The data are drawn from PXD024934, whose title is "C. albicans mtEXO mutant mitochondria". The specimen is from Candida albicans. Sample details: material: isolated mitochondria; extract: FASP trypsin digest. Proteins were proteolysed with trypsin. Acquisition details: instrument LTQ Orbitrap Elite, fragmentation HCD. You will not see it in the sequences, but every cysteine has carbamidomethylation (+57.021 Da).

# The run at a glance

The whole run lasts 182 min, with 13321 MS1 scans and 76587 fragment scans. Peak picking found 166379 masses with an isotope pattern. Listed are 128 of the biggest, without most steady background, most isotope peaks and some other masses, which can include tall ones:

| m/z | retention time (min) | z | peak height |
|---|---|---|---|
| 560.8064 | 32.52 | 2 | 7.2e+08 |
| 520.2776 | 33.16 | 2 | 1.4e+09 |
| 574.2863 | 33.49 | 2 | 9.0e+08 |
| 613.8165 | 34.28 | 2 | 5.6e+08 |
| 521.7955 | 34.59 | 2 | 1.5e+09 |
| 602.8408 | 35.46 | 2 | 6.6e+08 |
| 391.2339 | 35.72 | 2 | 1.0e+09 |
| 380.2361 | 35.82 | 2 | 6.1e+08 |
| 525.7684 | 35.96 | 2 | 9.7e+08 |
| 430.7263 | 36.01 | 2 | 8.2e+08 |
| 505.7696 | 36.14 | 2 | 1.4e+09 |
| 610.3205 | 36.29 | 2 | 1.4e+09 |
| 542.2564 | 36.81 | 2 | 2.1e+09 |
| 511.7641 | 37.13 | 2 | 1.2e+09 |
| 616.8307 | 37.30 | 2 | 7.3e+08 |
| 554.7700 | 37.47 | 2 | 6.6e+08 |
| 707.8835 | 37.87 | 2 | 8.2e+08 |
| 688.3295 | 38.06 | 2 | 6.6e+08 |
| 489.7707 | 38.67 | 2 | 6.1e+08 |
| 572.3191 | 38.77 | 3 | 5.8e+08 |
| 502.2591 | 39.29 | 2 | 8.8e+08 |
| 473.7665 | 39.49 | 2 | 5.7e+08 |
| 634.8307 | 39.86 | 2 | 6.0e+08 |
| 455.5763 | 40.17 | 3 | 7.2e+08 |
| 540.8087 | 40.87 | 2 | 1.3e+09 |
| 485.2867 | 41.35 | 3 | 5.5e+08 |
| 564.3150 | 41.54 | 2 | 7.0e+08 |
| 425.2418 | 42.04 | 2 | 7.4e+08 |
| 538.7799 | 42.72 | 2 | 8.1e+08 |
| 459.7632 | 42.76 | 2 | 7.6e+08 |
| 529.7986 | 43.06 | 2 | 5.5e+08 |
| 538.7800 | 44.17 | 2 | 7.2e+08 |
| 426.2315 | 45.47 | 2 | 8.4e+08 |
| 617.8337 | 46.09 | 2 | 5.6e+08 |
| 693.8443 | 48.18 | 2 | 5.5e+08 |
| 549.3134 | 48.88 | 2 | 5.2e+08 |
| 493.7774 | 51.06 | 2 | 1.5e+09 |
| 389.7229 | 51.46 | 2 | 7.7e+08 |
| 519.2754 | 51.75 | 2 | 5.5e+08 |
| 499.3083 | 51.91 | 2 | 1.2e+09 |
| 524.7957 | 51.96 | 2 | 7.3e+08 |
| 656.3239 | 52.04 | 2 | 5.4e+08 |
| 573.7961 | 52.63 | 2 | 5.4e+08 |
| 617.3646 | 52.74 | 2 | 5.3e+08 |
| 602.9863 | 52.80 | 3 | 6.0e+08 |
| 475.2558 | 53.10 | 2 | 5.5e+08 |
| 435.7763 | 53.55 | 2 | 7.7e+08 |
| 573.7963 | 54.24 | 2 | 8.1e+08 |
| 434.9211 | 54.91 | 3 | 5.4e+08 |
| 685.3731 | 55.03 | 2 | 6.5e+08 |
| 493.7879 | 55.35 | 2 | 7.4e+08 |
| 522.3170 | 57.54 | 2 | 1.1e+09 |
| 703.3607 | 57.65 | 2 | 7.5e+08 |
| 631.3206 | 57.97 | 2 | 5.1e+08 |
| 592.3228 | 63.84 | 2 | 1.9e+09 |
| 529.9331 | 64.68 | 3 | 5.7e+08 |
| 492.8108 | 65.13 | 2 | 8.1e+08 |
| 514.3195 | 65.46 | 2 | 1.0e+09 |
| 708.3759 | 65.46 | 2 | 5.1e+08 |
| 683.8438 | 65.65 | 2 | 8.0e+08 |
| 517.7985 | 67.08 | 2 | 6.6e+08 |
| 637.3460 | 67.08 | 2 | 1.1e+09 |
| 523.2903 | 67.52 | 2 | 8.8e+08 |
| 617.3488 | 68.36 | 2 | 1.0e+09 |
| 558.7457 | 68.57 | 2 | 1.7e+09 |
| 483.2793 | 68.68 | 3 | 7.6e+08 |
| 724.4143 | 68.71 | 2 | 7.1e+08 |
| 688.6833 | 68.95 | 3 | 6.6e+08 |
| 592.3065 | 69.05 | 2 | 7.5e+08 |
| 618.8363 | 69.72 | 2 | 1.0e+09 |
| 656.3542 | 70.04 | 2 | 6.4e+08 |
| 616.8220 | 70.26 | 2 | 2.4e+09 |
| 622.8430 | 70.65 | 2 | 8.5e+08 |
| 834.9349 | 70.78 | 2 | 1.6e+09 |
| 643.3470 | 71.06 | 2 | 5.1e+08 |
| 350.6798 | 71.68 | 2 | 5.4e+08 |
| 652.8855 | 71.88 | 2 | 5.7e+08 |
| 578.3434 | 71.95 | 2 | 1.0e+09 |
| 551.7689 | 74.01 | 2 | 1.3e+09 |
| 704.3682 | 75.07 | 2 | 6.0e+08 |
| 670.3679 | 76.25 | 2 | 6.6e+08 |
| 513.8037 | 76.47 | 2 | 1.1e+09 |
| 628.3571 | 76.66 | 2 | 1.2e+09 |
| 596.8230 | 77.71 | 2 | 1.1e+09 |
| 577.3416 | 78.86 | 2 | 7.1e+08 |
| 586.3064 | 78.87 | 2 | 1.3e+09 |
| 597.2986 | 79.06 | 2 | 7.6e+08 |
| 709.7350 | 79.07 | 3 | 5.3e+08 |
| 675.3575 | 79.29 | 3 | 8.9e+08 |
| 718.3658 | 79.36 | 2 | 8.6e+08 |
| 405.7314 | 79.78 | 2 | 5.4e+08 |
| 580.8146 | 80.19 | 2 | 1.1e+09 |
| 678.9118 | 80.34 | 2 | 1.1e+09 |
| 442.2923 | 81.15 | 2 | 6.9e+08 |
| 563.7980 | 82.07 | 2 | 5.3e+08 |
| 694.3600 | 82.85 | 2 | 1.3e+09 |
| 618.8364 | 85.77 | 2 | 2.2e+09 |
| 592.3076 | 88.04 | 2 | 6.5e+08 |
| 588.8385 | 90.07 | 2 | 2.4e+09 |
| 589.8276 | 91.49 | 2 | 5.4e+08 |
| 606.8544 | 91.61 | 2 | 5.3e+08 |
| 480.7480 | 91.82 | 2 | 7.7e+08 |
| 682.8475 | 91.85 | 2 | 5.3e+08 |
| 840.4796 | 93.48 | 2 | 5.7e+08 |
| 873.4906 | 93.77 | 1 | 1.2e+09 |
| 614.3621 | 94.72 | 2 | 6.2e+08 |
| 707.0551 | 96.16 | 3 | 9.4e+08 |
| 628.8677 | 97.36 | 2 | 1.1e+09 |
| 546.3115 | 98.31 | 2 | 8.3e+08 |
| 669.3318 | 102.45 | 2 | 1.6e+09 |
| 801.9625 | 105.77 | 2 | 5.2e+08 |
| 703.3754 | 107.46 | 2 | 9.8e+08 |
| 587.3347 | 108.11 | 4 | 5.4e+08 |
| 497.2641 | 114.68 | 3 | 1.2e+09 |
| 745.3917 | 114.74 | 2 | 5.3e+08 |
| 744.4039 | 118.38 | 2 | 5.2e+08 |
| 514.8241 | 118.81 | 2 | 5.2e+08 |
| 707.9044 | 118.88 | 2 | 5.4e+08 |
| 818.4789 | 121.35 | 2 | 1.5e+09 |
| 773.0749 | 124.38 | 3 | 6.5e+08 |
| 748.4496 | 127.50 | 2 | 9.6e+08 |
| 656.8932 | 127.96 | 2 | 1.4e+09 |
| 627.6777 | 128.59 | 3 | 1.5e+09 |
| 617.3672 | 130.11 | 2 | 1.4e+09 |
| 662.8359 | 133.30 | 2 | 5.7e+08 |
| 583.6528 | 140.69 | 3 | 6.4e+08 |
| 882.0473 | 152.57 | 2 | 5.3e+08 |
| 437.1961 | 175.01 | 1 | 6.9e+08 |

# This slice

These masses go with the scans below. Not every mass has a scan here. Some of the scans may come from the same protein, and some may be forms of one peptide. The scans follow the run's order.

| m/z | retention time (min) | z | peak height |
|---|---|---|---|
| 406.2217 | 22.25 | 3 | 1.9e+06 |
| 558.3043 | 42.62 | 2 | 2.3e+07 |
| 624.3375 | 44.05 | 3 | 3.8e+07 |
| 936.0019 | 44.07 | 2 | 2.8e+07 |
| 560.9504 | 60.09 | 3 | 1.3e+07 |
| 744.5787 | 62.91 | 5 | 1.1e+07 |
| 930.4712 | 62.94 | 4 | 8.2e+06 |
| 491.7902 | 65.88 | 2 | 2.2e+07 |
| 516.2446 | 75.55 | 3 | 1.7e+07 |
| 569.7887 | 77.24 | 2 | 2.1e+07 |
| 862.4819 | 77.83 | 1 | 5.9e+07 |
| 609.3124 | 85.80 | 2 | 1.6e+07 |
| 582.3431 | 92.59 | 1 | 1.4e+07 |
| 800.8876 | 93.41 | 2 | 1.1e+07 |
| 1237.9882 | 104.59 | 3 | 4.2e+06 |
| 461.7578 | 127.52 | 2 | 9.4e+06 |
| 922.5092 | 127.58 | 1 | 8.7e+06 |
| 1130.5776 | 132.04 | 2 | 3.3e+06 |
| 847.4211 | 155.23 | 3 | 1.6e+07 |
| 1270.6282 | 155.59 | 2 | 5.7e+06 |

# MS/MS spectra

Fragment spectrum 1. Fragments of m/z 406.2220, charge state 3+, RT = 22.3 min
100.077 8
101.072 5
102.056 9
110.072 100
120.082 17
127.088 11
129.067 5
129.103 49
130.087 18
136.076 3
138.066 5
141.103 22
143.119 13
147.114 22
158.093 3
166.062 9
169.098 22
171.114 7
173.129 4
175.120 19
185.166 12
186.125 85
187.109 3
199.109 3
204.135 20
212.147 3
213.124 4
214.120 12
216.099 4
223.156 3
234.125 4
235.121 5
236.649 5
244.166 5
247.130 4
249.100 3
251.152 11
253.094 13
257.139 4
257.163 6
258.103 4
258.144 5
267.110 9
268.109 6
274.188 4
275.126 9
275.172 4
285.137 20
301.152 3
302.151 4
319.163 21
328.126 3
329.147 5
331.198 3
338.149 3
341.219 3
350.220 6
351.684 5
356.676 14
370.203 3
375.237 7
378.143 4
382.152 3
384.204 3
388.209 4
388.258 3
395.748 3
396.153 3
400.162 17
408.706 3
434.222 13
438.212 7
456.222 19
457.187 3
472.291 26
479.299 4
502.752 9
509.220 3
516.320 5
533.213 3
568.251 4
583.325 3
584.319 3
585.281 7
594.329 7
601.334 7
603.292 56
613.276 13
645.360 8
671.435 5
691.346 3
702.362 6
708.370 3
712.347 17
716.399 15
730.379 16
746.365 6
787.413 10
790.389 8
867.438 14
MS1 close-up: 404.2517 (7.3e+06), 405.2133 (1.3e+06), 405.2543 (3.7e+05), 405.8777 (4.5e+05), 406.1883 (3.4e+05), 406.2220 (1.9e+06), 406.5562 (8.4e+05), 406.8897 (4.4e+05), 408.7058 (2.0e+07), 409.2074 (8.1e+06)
Ranked matches:
1) VLHHEEPTVR 99%
Protein: MHD domain-containing protein (CAALFM_C400420CA, A0A1D8PL12)
Peak identities: 110.072 = Imm-H, 472.291 = y4, 175.120 = y1, 730.379 = y6, 867.438 = y7, 434.222 = y7++, 185.166 = a2, 102.056 = Imm-E, 502.752 = y8++, 375.237 = y3, 601.334 = y5, 257.163 = y2-NH3, 350.220 = b3, 236.649 = y4++, 274.188 = y2, 388.209 = int. LHH, 378.143 = int. HEE-H2O, 158.093 = y1-NH3, 396.153 = int. HEE, 583.325 = y5-H2O, 533.213 = int. HHEE

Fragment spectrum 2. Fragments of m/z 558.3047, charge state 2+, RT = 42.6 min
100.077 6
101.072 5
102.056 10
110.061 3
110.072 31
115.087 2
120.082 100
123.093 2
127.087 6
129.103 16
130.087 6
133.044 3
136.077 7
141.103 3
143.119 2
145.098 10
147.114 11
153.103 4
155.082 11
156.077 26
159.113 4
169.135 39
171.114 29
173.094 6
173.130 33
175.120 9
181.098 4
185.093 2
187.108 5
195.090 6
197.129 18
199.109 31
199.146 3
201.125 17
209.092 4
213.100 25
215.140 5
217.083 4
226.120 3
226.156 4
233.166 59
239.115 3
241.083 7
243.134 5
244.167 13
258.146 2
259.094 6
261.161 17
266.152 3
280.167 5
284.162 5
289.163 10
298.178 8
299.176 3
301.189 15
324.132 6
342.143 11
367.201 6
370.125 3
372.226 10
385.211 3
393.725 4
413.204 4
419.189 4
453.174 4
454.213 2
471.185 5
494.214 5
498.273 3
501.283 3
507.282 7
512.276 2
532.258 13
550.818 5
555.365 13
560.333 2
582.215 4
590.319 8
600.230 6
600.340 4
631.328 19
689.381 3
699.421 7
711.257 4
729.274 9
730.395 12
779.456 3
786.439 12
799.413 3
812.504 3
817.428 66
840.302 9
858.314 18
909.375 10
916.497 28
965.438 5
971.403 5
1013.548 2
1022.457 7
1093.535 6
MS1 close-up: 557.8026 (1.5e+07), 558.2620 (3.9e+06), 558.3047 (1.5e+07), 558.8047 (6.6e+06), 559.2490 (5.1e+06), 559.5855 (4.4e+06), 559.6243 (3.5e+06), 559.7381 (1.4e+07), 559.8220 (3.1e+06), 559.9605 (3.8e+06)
Ranked matches:
1) TPVSVVCAGPK selected as M+1 90%
Peak identities: 817.428 = y8, 199.109 = b2, 171.114 = a2, 916.497 = y9, 631.328 = y6, 129.103 = y1-H2O, 301.189 = y3, 244.167 = y2, 532.258 = y5, 730.395 = y7, 147.114 = y1, 372.226 = y4, 298.178 = b3, 507.282 = y10++, 130.087 = y1-NH3, 367.201 = b4-H2O, 284.162 = y3-NH3, 280.167 = b3-H2O, 226.156 = y2-H2O, 181.098 = b2-H2O, 385.211 = b4, 226.120 = int. AGP, 133.044 = Imm-C(cam), 498.273 = y10-H2O++, 799.413 = y8-H2O, 1013.548 = y10

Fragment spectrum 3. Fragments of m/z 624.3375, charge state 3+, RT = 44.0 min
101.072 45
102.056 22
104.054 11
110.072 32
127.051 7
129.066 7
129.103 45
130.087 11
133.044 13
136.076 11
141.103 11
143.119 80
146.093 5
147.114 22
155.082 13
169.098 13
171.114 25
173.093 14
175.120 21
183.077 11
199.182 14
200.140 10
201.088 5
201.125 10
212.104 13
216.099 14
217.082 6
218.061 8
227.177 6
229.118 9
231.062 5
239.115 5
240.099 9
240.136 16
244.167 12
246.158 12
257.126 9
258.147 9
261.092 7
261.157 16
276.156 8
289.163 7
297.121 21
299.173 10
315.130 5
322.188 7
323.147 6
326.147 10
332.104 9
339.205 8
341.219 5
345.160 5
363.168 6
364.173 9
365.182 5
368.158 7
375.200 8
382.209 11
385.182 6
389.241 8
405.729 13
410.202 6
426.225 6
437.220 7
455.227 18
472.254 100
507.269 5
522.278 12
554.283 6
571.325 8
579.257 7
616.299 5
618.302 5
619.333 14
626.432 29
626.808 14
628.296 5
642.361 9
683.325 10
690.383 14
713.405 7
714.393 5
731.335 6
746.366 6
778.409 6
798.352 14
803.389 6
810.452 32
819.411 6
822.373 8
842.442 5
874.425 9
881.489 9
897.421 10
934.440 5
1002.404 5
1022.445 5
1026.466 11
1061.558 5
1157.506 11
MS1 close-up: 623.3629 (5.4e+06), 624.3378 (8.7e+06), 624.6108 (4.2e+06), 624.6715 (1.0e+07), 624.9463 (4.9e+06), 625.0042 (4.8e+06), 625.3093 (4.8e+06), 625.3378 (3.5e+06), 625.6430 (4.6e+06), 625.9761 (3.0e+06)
Ranked matches:
1) GLQQQGQHLAPAAVPNNK 99%
Protein: MHD domain-containing protein (CAALFM_C400420CA, A0A1D8PL12)
Peak identities: 472.254 = y4, 143.119 = a2, 101.072 = Imm-Q, 129.103 = y1-H2O, 110.072 = Imm-H, 810.452 = y8, 171.114 = b2, 147.114 = y1, 455.227 = y4-NH3, 240.136 = int. APA, 261.157 = y2, 405.729 = y8++, 522.278 = b10-H2O++, 382.209 = int. AVPN, 130.087 = y1-NH3, 326.147 = int. PNN, 299.173 = b3, 881.489 = y9, 642.361 = y6, 339.205 = int. PAAV, 375.200 = y3, 571.325 = y5, 322.188 = int. HLA, 713.405 = y7, 410.202 = b4-NH3, 323.147 = int. GQH, 778.409 = y15-NH3++, 842.442 = y16-NH3++, 1061.558 = b10
Probable co-eluting peptide: EANIKPATDDEATEIEK, 3+, precursor 625.31. Ions: 201.088 = b2, 276.156 = y2, 315.130 = b3, 389.241 = y3, 619.333 = y5, 819.411 = y7, 934.440 = y8

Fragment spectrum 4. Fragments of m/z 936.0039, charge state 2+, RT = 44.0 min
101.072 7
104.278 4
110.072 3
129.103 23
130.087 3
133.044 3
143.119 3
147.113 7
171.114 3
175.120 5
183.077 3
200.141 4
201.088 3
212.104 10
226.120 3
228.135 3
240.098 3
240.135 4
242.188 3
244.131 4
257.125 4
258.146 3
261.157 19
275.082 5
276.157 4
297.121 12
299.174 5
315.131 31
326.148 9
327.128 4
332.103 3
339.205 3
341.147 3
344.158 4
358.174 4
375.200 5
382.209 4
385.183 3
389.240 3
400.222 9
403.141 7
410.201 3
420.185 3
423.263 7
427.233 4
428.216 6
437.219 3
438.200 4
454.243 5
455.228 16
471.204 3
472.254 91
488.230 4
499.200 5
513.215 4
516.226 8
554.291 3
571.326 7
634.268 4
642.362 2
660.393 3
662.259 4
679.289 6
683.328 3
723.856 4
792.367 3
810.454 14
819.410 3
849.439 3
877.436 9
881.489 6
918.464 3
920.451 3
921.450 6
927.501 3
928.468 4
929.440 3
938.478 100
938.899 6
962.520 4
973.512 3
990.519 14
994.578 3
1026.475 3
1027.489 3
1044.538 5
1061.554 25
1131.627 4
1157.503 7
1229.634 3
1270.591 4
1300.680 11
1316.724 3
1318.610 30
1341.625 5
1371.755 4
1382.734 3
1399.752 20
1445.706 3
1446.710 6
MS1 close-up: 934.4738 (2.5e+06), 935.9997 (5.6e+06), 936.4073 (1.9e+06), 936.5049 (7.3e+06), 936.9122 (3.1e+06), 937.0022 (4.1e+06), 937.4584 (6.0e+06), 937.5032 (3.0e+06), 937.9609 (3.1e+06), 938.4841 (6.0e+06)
Same neutral mass as scan 3, in a different charge state and at about the same time. Recurring here: scan 3's y1, y2, y3, y4, y5, y6, y8 and y9.
Ranked matches:
1) GLQQQGQHLAPAAVPNNK 99%
Protein: MHD domain-containing protein (CAALFM_C400420CA, A0A1D8PL12)
Peak identities: 472.254 = y4, 1061.554 = b10, 129.103 = y1-H2O, 1399.752 = b14, 261.157 = y2, 455.228 = y4-NH3, 990.519 = b9, 810.454 = y8, 1300.680 = b13, 326.148 = int. PNN, 877.436 = b8, 101.072 = Imm-Q, 147.113 = y1, 571.326 = y5, 881.489 = y9, 375.200 = y3, 1044.538 = b10-NH3, 299.174 = b3, 454.243 = y4-H2O, 240.135 = int. APA, 382.209 = int. AVPN, 358.174 = y3-NH3, 244.131 = y2-NH3, 1131.627 = y11, 1371.755 = a14, 427.233 = b4, 962.520 = a9, 339.205 = int. PAAV, 171.114 = b2, 1229.634 = b12, 143.119 = a2, 110.072 = Imm-H, 994.578 = y10, 385.183 = int. QQQ, 410.201 = b4-NH3, 849.439 = a8, 1382.734 = b14-NH3, 130.087 = y1-NH3, 1316.724 = y13, 554.291 = y5-NH3, 642.362 = y6

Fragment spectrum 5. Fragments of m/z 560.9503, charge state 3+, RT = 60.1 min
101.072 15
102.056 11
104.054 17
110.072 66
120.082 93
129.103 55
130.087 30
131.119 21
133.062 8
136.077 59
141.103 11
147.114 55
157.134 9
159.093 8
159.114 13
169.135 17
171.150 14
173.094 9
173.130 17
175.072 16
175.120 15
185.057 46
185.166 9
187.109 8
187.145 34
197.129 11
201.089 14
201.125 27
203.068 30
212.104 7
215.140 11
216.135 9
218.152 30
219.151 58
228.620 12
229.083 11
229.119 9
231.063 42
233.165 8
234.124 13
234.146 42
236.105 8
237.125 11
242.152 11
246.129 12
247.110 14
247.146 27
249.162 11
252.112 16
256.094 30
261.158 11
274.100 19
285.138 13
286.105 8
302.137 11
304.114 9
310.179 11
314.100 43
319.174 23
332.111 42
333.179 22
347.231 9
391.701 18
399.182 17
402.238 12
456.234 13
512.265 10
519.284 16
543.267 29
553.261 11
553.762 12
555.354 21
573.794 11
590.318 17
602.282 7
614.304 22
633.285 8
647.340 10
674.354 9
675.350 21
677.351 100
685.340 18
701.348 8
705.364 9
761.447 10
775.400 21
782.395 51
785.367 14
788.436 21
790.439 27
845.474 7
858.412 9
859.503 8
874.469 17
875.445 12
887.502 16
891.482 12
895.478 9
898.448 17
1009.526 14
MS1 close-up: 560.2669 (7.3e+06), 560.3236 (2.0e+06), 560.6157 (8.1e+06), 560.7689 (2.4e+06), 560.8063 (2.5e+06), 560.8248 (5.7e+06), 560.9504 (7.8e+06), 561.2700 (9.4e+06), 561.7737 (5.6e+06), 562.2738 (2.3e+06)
Ranked matches:
1) DSALFHNLPAASHSGR selected as M+1 99%
Protein: MHD domain-containing protein (CAALFM_C400420CA, A0A1D8PL12)
Peak identities: 120.082 = Imm-F, 110.072 = Imm-H, 782.395 = y8, 185.057 = b2-H2O, 203.068 = b2, 256.094 = b3-H2O, 543.267 = y5, 319.174 = y3, 614.304 = y6, 391.701 = y8++, 685.340 = y7, 399.182 = int. FHN, 898.448 = b8, 175.072 = a2, 175.120 = y1, 785.367 = b7, 1009.526 = y10, 456.234 = y4, 228.620 = y4++, 573.794 = y11++, 512.265 = int. LFHN, 895.478 = y9

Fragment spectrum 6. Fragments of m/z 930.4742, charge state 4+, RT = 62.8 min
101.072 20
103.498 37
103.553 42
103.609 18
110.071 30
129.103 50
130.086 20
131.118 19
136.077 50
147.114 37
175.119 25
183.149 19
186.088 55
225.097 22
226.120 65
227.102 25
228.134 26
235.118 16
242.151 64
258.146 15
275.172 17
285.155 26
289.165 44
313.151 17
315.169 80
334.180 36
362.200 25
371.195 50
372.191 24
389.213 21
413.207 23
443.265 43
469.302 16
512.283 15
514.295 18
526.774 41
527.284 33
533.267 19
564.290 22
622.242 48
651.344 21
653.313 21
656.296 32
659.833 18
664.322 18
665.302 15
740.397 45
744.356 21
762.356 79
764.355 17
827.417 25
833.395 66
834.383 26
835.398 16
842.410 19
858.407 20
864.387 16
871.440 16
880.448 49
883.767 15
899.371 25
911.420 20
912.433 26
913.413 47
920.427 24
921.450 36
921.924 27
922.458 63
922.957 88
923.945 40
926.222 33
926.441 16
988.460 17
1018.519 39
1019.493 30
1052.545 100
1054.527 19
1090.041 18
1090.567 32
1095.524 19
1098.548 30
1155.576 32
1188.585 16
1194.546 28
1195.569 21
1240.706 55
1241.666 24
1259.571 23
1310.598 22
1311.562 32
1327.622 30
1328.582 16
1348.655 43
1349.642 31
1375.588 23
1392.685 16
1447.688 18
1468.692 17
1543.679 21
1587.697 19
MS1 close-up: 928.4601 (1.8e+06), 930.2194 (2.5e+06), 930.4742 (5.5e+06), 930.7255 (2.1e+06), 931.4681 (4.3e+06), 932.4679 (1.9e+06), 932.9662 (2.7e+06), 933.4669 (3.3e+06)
Ranked matches:
1) QHEQHQQPLSDPLPHAEKPQPEIPQSPEAPQAK selected as M+2 85%
Protein: MHD domain-containing protein (CAALFM_C400420CA, A0A1D8PL12)
Peak identities: 1052.545 = y10, 922.957 = b16++ isotope, 922.458 = b16++, 129.103 = y1-H2O, 740.397 = y7, 443.265 = y4, 526.774 = y10++, 147.114 = y1, 921.450 = b24+++, 656.296 = b11-NH3++, 1311.562 = b11-NH3, 110.071 = Imm-H, 827.417 = y8, 899.371 = b7-NH3, 413.207 = int. PLSD, 1310.598 = b11-H2O, 1195.569 = b10-H2O, 101.072 = a1, 130.086 = y1-NH3, 1090.041 = y20++, 514.295 = y5, 313.151 = int. PQS, 1328.582 = b11

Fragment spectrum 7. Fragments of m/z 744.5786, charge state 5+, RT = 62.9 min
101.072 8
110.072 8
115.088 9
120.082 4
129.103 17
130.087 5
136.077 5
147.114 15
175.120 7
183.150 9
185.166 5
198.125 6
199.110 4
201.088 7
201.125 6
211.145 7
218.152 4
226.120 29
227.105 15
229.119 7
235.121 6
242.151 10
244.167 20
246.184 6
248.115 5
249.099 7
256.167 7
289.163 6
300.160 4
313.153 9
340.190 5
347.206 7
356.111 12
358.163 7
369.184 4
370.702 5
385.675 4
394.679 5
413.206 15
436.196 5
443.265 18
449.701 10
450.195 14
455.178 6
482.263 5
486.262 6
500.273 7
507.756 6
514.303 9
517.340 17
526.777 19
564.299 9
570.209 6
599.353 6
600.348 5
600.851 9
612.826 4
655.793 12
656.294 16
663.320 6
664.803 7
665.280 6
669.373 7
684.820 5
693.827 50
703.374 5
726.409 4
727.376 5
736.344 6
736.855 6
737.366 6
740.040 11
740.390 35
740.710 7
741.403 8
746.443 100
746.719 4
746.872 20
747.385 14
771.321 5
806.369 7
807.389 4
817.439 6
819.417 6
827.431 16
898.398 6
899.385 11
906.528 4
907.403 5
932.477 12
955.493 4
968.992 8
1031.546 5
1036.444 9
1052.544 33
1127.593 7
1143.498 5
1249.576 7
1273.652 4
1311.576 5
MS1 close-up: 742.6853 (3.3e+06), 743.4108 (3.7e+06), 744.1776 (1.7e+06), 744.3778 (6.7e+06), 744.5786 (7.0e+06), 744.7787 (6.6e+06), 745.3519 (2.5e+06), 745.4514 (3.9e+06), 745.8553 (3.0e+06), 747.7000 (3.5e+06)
Ranked matches:
1) QHEQHQQPLSDPLPHAEKPQPEIPQSPEAPQAK selected as M+2 90%
Protein: MHD domain-containing protein (CAALFM_C400420CA, A0A1D8PL12)
Peak identities: 740.390 = y7, 1052.544 = y10, 526.777 = y10++, 443.265 = y4, 129.103 = y1-H2O, 656.294 = b11-NH3++, 827.431 = y8, 147.114 = y1, 413.206 = int. PLSD, 450.195 = b7-NH3++, 655.793 = b11-H2O++, 899.385 = b7-NH3, 449.701 = b7-H2O++, 313.153 = int. PQS, 514.303 = y5, 101.072 = a1, 110.072 = Imm-H, 249.099 = b2-NH3, 664.803 = b11++, 898.398 = b7-H2O, 201.125 = y2-NH3, 130.087 = y1-NH3, 1311.576 = b11-NH3, 370.702 = y7++, 394.679 = b6++, 340.190 = int. PEI, 248.115 = b2-H2O, 771.321 = b6-NH3, 955.493 = y9, 218.152 = y2, 385.675 = b6-H2O++

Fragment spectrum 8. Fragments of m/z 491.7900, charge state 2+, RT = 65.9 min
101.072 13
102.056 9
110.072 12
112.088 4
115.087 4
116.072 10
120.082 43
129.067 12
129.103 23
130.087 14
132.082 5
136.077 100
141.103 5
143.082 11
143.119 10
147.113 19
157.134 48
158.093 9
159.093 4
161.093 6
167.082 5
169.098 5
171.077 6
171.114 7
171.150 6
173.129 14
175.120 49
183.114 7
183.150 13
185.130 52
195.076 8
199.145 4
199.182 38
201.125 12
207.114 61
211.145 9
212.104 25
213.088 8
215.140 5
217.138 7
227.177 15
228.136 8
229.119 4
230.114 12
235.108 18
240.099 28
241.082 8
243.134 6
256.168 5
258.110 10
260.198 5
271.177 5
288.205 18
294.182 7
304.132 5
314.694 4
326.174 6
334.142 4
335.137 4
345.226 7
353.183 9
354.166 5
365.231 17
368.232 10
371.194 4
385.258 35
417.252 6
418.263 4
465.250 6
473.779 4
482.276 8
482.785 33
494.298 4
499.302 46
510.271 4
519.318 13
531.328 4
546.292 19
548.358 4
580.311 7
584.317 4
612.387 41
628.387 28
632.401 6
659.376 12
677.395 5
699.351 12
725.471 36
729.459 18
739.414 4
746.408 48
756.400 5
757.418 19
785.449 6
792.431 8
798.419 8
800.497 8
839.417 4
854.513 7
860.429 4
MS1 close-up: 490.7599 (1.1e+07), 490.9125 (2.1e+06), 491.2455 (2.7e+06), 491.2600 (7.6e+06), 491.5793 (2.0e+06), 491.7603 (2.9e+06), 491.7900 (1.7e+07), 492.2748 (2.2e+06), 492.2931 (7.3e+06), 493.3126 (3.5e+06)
Ranked matches:
1) QEIINPLR 99%
Protein: MHD domain-containing protein (CAALFM_C400420CA, A0A1D8PL12)
Peak identities: 175.120 = y1, 499.302 = y4, 612.387 = y5, 725.471 = y6, 385.258 = y3, 482.785 = parent-H2O++, 240.099 = b2-H2O, 288.205 = y2, 101.072 = a1, 230.114 = a2, 258.110 = b2, 368.232 = y3-NH3, 102.056 = Imm-E, 158.093 = y1-NH3, 353.183 = b3-H2O, 482.276 = y4-NH3, 241.082 = b2-NH3, 854.513 = y7, 580.311 = b5-H2O, 271.177 = y2-NH3, 354.166 = b3-NH3, 112.088 = Imm-R-NH3, 371.194 = b3

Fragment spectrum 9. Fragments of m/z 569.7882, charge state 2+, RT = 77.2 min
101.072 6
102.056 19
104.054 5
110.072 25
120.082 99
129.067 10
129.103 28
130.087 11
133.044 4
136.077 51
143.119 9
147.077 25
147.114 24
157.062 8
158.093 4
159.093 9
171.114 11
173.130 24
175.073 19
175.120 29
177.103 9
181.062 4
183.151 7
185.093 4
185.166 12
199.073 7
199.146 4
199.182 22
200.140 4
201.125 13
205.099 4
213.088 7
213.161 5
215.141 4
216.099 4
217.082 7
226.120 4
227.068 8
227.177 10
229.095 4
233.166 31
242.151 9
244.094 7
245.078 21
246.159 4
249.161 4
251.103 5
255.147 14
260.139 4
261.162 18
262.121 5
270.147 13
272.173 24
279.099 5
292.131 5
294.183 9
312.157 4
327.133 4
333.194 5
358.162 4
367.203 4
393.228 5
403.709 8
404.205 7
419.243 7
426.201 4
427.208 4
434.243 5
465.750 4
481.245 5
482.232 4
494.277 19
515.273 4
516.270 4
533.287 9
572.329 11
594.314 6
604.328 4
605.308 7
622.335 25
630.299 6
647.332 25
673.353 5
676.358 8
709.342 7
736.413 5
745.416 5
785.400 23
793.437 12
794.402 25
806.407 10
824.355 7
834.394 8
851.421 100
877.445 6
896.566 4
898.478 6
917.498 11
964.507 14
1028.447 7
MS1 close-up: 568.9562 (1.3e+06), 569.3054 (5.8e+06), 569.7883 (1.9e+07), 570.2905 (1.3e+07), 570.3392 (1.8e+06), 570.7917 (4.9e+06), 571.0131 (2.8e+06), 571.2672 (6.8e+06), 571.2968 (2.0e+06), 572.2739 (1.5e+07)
Ranked matches:
1) SSIGFNNFPR 99%
Protein: MHD domain-containing protein (CAALFM_C400420CA, A0A1D8PL12)
Peak identities: 851.421 = y7, 120.082 = Imm-F, 175.120 = y1, 647.332 = y5, 147.077 = a2, 794.402 = y6, 272.173 = y2, 175.073 = b2, 255.147 = y2-NH3, 964.507 = y8, 270.147 = b3-H2O, 533.287 = y4, 157.062 = b2-H2O, 834.394 = y7-NH3, 419.243 = y3, 630.299 = y5-NH3, 515.273 = y4-H2O, 158.093 = y1-NH3

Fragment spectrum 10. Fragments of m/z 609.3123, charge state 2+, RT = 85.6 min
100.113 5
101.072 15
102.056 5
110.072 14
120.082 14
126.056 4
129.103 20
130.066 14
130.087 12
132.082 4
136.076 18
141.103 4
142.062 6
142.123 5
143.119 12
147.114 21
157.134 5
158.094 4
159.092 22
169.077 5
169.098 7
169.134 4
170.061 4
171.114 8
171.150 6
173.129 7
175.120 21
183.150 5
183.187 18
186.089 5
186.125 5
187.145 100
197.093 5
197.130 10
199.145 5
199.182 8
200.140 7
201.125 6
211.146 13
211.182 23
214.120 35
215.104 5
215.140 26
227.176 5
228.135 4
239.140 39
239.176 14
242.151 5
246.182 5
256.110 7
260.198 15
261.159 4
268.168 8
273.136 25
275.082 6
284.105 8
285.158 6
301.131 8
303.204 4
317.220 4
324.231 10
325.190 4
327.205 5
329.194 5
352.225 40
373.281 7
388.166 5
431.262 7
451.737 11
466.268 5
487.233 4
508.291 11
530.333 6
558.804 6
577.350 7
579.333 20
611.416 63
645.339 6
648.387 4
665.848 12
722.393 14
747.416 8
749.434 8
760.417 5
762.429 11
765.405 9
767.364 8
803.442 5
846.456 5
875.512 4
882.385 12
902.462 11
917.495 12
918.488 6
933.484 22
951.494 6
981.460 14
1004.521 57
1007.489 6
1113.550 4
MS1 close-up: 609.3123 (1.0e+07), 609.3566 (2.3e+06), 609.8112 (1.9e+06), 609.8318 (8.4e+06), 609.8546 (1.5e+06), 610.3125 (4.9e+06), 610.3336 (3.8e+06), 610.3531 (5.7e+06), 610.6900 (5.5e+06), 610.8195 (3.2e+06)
Ranked matches:
1) NWNCLVNAVK 90%
Protein: MHD domain-containing protein (CAALFM_C400420CA, A0A1D8PL12)
Peak identities: 273.136 = a2, 159.092 = Imm-W, 147.114 = y1, 129.103 = y1-H2O, 917.495 = y8, 130.087 = y1-NH3, 301.131 = b2, 284.105 = b2-NH3, 431.262 = y4, 530.333 = y5, 803.442 = y7, 246.182 = y2, 317.220 = y3

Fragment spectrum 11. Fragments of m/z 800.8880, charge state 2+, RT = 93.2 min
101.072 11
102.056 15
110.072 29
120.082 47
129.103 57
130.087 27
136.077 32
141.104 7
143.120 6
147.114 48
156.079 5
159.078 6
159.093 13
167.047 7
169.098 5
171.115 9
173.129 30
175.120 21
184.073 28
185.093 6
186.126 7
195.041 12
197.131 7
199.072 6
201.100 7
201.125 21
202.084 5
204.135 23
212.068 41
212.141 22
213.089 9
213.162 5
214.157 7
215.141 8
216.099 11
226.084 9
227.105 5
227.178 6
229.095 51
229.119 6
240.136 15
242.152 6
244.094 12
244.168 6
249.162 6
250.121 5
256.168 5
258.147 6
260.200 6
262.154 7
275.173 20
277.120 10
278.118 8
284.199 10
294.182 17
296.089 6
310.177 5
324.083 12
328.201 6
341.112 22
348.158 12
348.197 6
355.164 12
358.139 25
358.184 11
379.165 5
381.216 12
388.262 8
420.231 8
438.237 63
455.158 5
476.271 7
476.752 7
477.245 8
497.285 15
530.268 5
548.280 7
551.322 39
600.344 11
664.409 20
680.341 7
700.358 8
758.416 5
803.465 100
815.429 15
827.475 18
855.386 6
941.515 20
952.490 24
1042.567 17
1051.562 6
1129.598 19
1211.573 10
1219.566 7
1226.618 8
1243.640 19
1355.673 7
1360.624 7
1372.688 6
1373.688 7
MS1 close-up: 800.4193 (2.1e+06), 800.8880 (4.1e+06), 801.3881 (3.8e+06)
Ranked matches:
1) NNENSTNYLLGSFK 99%
Protein: MHD domain-containing protein (CAALFM_C400420CA, A0A1D8PL12)
Peak identities: 438.237 = y4, 129.103 = y1-H2O, 229.095 = b2, 147.114 = y1, 120.082 = Imm-F, 212.068 = b2-NH3, 551.322 = y5, 136.077 = Imm-Y, 130.087 = y1-NH3, 358.139 = b3, 341.112 = b3-NH3, 941.515 = y8, 664.409 = y6, 1129.598 = y10, 1243.640 = y11, 827.475 = y7, 1042.567 = y9, 294.182 = y2, 102.056 = Imm-E, 240.136 = int. LGS-H2O, 381.216 = y3, 284.199 = int. LLG, 1226.618 = y11-NH3, 420.231 = y4-H2O, 201.100 = a2, 1373.688 = y12 isotope, 1372.688 = y12, 258.147 = int. LGS, 379.165 = int. TNY, 455.158 = b4-NH3

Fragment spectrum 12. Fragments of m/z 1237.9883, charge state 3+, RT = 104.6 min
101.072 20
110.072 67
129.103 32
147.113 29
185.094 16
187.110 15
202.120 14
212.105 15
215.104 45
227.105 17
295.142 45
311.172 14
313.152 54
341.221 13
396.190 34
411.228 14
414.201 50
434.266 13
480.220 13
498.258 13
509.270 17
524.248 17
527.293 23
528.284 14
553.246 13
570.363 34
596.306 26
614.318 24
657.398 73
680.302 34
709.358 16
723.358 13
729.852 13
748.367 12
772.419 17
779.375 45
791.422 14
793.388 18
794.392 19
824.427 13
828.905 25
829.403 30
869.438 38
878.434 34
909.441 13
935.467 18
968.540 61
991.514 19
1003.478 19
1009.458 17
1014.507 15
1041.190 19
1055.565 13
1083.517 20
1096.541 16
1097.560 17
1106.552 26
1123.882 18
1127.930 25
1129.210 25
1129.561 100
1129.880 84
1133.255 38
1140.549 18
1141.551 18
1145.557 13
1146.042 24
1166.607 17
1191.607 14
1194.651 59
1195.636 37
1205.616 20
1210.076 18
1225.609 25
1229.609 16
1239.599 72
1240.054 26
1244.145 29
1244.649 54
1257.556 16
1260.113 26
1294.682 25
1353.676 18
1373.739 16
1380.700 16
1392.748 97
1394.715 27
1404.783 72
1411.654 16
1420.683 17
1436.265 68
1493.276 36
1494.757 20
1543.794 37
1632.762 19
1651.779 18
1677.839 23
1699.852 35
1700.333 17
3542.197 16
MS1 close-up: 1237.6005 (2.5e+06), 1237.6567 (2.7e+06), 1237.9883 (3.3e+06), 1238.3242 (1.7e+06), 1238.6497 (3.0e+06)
Ranked matches:
1) VDVPSQTLSPVTPTHDGFGGSVKPLPEPVDSPNVIK selected as M+1 90%
Protein: MHD domain-containing protein (CAALFM_C400420CA, A0A1D8PL12)
Peak identities: 1392.748 = y27++, 657.398 = y6, 1404.783 = y13, 1436.265 = y28++, 110.072 = Imm-H, 968.540 = y9, 1194.651 = y11, 1244.649 = y24++ isotope, 313.152 = int. PSQ, 414.201 = int. PSQT, 295.142 = int. PSQ-H2O, 215.104 = b2, 1195.636 = y23++, 570.363 = y5, 129.103 = y1-H2O, 829.403 = b16-NH3++, 147.113 = y1, 1244.145 = y24++, 828.905 = b16-H2O++, 1294.682 = y25++, 614.318 = int. PSQTLS, 101.072 = Imm-Q, 772.419 = y7, 709.358 = b7-H2O, 187.110 = a2, 311.172 = int. PNV, 411.228 = b4, 498.258 = b5, 1145.557 = b23-NH3++

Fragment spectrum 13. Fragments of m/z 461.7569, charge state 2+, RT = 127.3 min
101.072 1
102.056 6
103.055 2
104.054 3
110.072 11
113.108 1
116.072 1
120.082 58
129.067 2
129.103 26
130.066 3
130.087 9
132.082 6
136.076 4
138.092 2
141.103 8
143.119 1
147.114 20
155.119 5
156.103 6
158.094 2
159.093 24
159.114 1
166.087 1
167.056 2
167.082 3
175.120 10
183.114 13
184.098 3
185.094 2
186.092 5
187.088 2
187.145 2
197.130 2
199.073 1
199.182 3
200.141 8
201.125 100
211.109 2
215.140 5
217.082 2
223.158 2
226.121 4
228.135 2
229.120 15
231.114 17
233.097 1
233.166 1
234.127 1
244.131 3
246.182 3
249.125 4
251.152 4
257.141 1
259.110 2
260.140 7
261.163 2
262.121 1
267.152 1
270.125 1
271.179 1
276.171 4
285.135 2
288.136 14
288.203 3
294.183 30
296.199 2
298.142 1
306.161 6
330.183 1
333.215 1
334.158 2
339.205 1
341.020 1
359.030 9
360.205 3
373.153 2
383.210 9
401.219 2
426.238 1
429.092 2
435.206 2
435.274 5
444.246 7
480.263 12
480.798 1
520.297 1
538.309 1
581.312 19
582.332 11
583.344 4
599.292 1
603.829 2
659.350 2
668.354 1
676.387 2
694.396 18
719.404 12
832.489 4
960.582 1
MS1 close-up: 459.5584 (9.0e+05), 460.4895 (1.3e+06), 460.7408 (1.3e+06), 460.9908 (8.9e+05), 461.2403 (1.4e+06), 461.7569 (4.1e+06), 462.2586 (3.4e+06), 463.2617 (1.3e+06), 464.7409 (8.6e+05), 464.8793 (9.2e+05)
Ranked matches:
1) DLITWFK 99%
Protein: MHD domain-containing protein (CAALFM_C400420CA, A0A1D8PL12)
Peak identities: 201.125 = a2, 120.082 = Imm-F, 294.183 = y2, 129.103 = y1-H2O, 159.093 = Imm-W, 147.114 = y1, 581.312 = y4, 694.396 = y5, 229.120 = b2, 288.136 = int. TW, 480.263 = y3, 130.087 = y1-NH3, 383.210 = int. ITW-H2O, 260.140 = int. TW-CO, 306.161 = int. WF-CO, 215.140 = int. IT, 276.171 = y2-H2O, 676.387 = y5-H2O, 401.219 = int. ITW, 187.145 = int. IT-CO, 435.206 = int. TWF, 197.130 = int. IT-H2O, 211.109 = b2-H2O, 334.158 = int. WF, 270.125 = int. TW-H2O

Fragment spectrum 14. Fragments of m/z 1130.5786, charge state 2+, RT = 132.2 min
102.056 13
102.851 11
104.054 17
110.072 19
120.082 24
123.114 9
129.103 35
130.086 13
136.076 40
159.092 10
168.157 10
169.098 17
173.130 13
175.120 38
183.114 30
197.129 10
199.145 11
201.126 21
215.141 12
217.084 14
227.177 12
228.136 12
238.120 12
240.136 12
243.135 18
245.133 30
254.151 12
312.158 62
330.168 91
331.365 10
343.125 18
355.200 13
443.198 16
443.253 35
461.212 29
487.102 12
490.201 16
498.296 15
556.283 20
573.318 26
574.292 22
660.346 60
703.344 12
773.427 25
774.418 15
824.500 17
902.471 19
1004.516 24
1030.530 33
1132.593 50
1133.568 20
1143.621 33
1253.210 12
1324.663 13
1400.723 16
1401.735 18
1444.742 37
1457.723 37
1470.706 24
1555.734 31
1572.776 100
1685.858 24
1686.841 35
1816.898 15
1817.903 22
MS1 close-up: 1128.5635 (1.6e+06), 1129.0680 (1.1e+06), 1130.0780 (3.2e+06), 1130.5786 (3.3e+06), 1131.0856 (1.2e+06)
Ranked matches:
1) ISELMIN[Deamidated]GQELQEISGNLNR selected as M+1 90%
Protein: MHD domain-containing protein (CAALFM_C400420CA, A0A1D8PL12)
Peak identities: 1572.776 = y14, 330.168 = b3, 312.158 = b3-H2O, 660.346 = y6, 175.120 = y1, 1457.723 = y13, 443.253 = b4, 1686.841 = b15, 1143.621 = y10, 1030.530 = y9, 1555.734 = y14-NH3, 183.114 = b2-H2O, 245.133 = int. LM, 461.212 = int. SELM, 573.318 = y5, 773.427 = y7, 1685.858 = y15, 574.292 = b5, 1817.903 = y16 isotope, 201.126 = b2, 556.283 = b5-H2O, 902.471 = y8, 1401.735 = y12 isotope, 243.135 = int. EL, 104.054 = Imm-M, 1400.723 = y12, 1816.898 = y16, 217.084 = int. SE, 173.130 = a2, 102.056 = Imm-E, 228.136 = int. NL, 215.141 = int. EL-CO

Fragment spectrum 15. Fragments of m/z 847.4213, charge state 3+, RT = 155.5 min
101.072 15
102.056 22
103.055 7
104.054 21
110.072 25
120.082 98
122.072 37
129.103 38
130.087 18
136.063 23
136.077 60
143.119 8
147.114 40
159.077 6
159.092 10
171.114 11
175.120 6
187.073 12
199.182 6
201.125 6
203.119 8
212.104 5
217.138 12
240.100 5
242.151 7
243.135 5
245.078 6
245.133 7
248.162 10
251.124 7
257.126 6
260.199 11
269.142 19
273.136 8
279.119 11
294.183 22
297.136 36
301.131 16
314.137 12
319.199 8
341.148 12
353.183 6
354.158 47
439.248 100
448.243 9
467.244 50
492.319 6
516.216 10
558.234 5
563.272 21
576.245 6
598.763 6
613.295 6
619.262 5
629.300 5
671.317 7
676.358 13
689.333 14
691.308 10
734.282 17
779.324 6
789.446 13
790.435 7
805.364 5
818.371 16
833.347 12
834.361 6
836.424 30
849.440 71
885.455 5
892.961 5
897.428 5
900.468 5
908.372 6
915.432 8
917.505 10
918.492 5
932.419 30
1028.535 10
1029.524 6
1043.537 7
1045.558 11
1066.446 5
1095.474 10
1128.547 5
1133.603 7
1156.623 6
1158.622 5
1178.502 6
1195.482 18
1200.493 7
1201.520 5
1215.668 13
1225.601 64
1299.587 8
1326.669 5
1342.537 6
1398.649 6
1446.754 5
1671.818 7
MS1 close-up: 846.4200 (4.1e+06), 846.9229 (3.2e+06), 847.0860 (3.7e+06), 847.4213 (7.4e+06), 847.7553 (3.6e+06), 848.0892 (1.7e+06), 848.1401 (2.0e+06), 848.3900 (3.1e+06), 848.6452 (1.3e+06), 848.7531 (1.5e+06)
Ranked matches:
1) HYSSTLENYTQGLQQLIDEATK selected as M+1 99%
Protein: MHD domain-containing protein (CAALFM_C400420CA, A0A1D8PL12)
Peak identities: 136.077 = Imm-Y, 147.114 = y1, 129.103 = y1-H2O, 932.419 = b8, 110.072 = Imm-H, 102.056 = Imm-E, 563.272 = y5, 130.087 = y1-NH3, 818.371 = b7, 301.131 = b2, 101.072 = Imm-Q, 689.333 = b6, 676.358 = y6, 1215.668 = y11, 789.446 = y7, 1045.558 = y9, 917.505 = y8, 248.162 = y2, 1095.474 = b9, 691.308 = b12++, 1028.535 = y9-NH3, 448.243 = y4, 319.199 = y3, 273.136 = a2, 671.317 = b6-H2O, 576.245 = b5, 598.763 = b10++, 900.468 = y8-NH3, 558.234 = b5-H2O

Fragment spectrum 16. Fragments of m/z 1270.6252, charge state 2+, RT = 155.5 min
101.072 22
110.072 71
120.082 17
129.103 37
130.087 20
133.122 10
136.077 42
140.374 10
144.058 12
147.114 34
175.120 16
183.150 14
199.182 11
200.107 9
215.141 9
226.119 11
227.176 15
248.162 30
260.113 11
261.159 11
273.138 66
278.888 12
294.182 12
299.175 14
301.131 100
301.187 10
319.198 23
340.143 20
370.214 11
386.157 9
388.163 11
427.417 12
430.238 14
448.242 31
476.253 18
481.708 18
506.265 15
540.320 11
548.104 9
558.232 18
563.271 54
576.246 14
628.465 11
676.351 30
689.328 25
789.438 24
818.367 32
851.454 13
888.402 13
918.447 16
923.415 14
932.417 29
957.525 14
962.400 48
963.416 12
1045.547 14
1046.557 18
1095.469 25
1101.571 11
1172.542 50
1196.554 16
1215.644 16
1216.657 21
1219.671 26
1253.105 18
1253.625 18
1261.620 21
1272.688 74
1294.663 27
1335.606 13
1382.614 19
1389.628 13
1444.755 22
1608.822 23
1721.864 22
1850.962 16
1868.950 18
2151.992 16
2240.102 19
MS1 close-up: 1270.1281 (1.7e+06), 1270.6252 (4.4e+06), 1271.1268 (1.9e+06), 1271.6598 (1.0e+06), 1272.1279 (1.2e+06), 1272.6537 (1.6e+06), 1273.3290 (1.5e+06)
Ranked matches:
1) HYSSTLENYTQGLQQLIDEATK selected as M+1 95%
Protein: MHD domain-containing protein (CAALFM_C400420CA, A0A1D8PL12)
Peak identities: 301.131 = b2, 110.072 = Imm-H, 273.138 = a2, 563.271 = y5, 136.077 = Imm-Y, 129.103 = y1-H2O, 147.114 = y1, 818.367 = b7, 448.242 = y4, 248.162 = y2, 676.351 = y6, 932.417 = b8, 689.328 = b6, 1095.469 = b9, 789.438 = y7, 319.198 = y3, 1721.864 = y15, 1444.755 = y13, 101.072 = Imm-Q, 1216.657 = y11 isotope, 1261.620 = parent-NH3++, 130.087 = y1-NH3, 1046.557 = y9 isotope, 558.232 = b5-H2O, 1215.644 = y11, 227.176 = int. LI, 299.175 = int. QGL, 1045.547 = y9, 576.246 = b5, 388.163 = b3, 199.182 = int. LI-CO, 301.187 = y3-H2O, 215.141 = int. TL

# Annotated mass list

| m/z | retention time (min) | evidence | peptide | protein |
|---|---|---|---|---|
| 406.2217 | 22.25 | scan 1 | VLHHEEPTVR | MHD domain-containing protein (A0A1D8PL12) |
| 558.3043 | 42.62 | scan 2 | TPVSVVCAGPK selected as M+1 | - |
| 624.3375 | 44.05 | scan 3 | GLQQQGQHLAPAAVPNNK | MHD domain-containing protein (A0A1D8PL12) |
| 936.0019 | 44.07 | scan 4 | GLQQQGQHLAPAAVPNNK | MHD domain-containing protein (A0A1D8PL12) |
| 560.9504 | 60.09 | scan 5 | DSALFHNLPAASHSGR selected as M+1 | MHD domain-containing protein (A0A1D8PL12) |
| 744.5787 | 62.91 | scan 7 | QHEQHQQPLSDPLPHAEKPQPEIPQSPEAPQAK selected as M+2 | MHD domain-containing protein (A0A1D8PL12) |
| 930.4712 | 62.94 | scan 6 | QHEQHQQPLSDPLPHAEKPQPEIPQSPEAPQAK selected as M+2 | MHD domain-containing protein (A0A1D8PL12) |
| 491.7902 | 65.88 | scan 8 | QEIINPLR | MHD domain-containing protein (A0A1D8PL12) |
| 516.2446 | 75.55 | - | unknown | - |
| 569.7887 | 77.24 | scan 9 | SSIGFNNFPR | MHD domain-containing protein (A0A1D8PL12) |
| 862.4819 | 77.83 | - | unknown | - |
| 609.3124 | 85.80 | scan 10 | NWNCLVNAVK | MHD domain-containing protein (A0A1D8PL12) |
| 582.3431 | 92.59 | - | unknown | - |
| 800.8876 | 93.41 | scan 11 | NNENSTNYLLGSFK | MHD domain-containing protein (A0A1D8PL12) |
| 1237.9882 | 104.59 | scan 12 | VDVPSQTLSPVTPTHDGFGGSVKPLPEPVDSPNVIK selected as M+1 | MHD domain-containing protein (A0A1D8PL12) |
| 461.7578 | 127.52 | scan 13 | DLITWFK | MHD domain-containing protein (A0A1D8PL12) |
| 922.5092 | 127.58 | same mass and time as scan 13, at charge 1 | DLITWFK | MHD domain-containing protein (A0A1D8PL12) |
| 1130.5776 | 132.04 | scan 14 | ISELMIN[Deamidated]GQELQEISGNLNR selected as M+1 | MHD domain-containing protein (A0A1D8PL12) |
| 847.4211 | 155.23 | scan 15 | HYSSTLENYTQGLQQLIDEATK selected as M+1 | MHD domain-containing protein (A0A1D8PL12) |
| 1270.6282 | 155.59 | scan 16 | HYSSTLENYTQGLQQLIDEATK selected as M+1 | MHD domain-containing protein (A0A1D8PL12) |

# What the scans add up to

- Scans 1, 3, 4, 5, 6, 7, 8, 9, 10, 11, 12, 13, 14, 15 and 16: 12 peptides of MHD domain-containing protein (CAALFM_C400420CA, A0A1D8PL12). These scans cover residues 38-66, 71-90, 105-112, 121-140, 189-202, 225-242, 335-367, 398-433 and 532-557 of its 811 residues.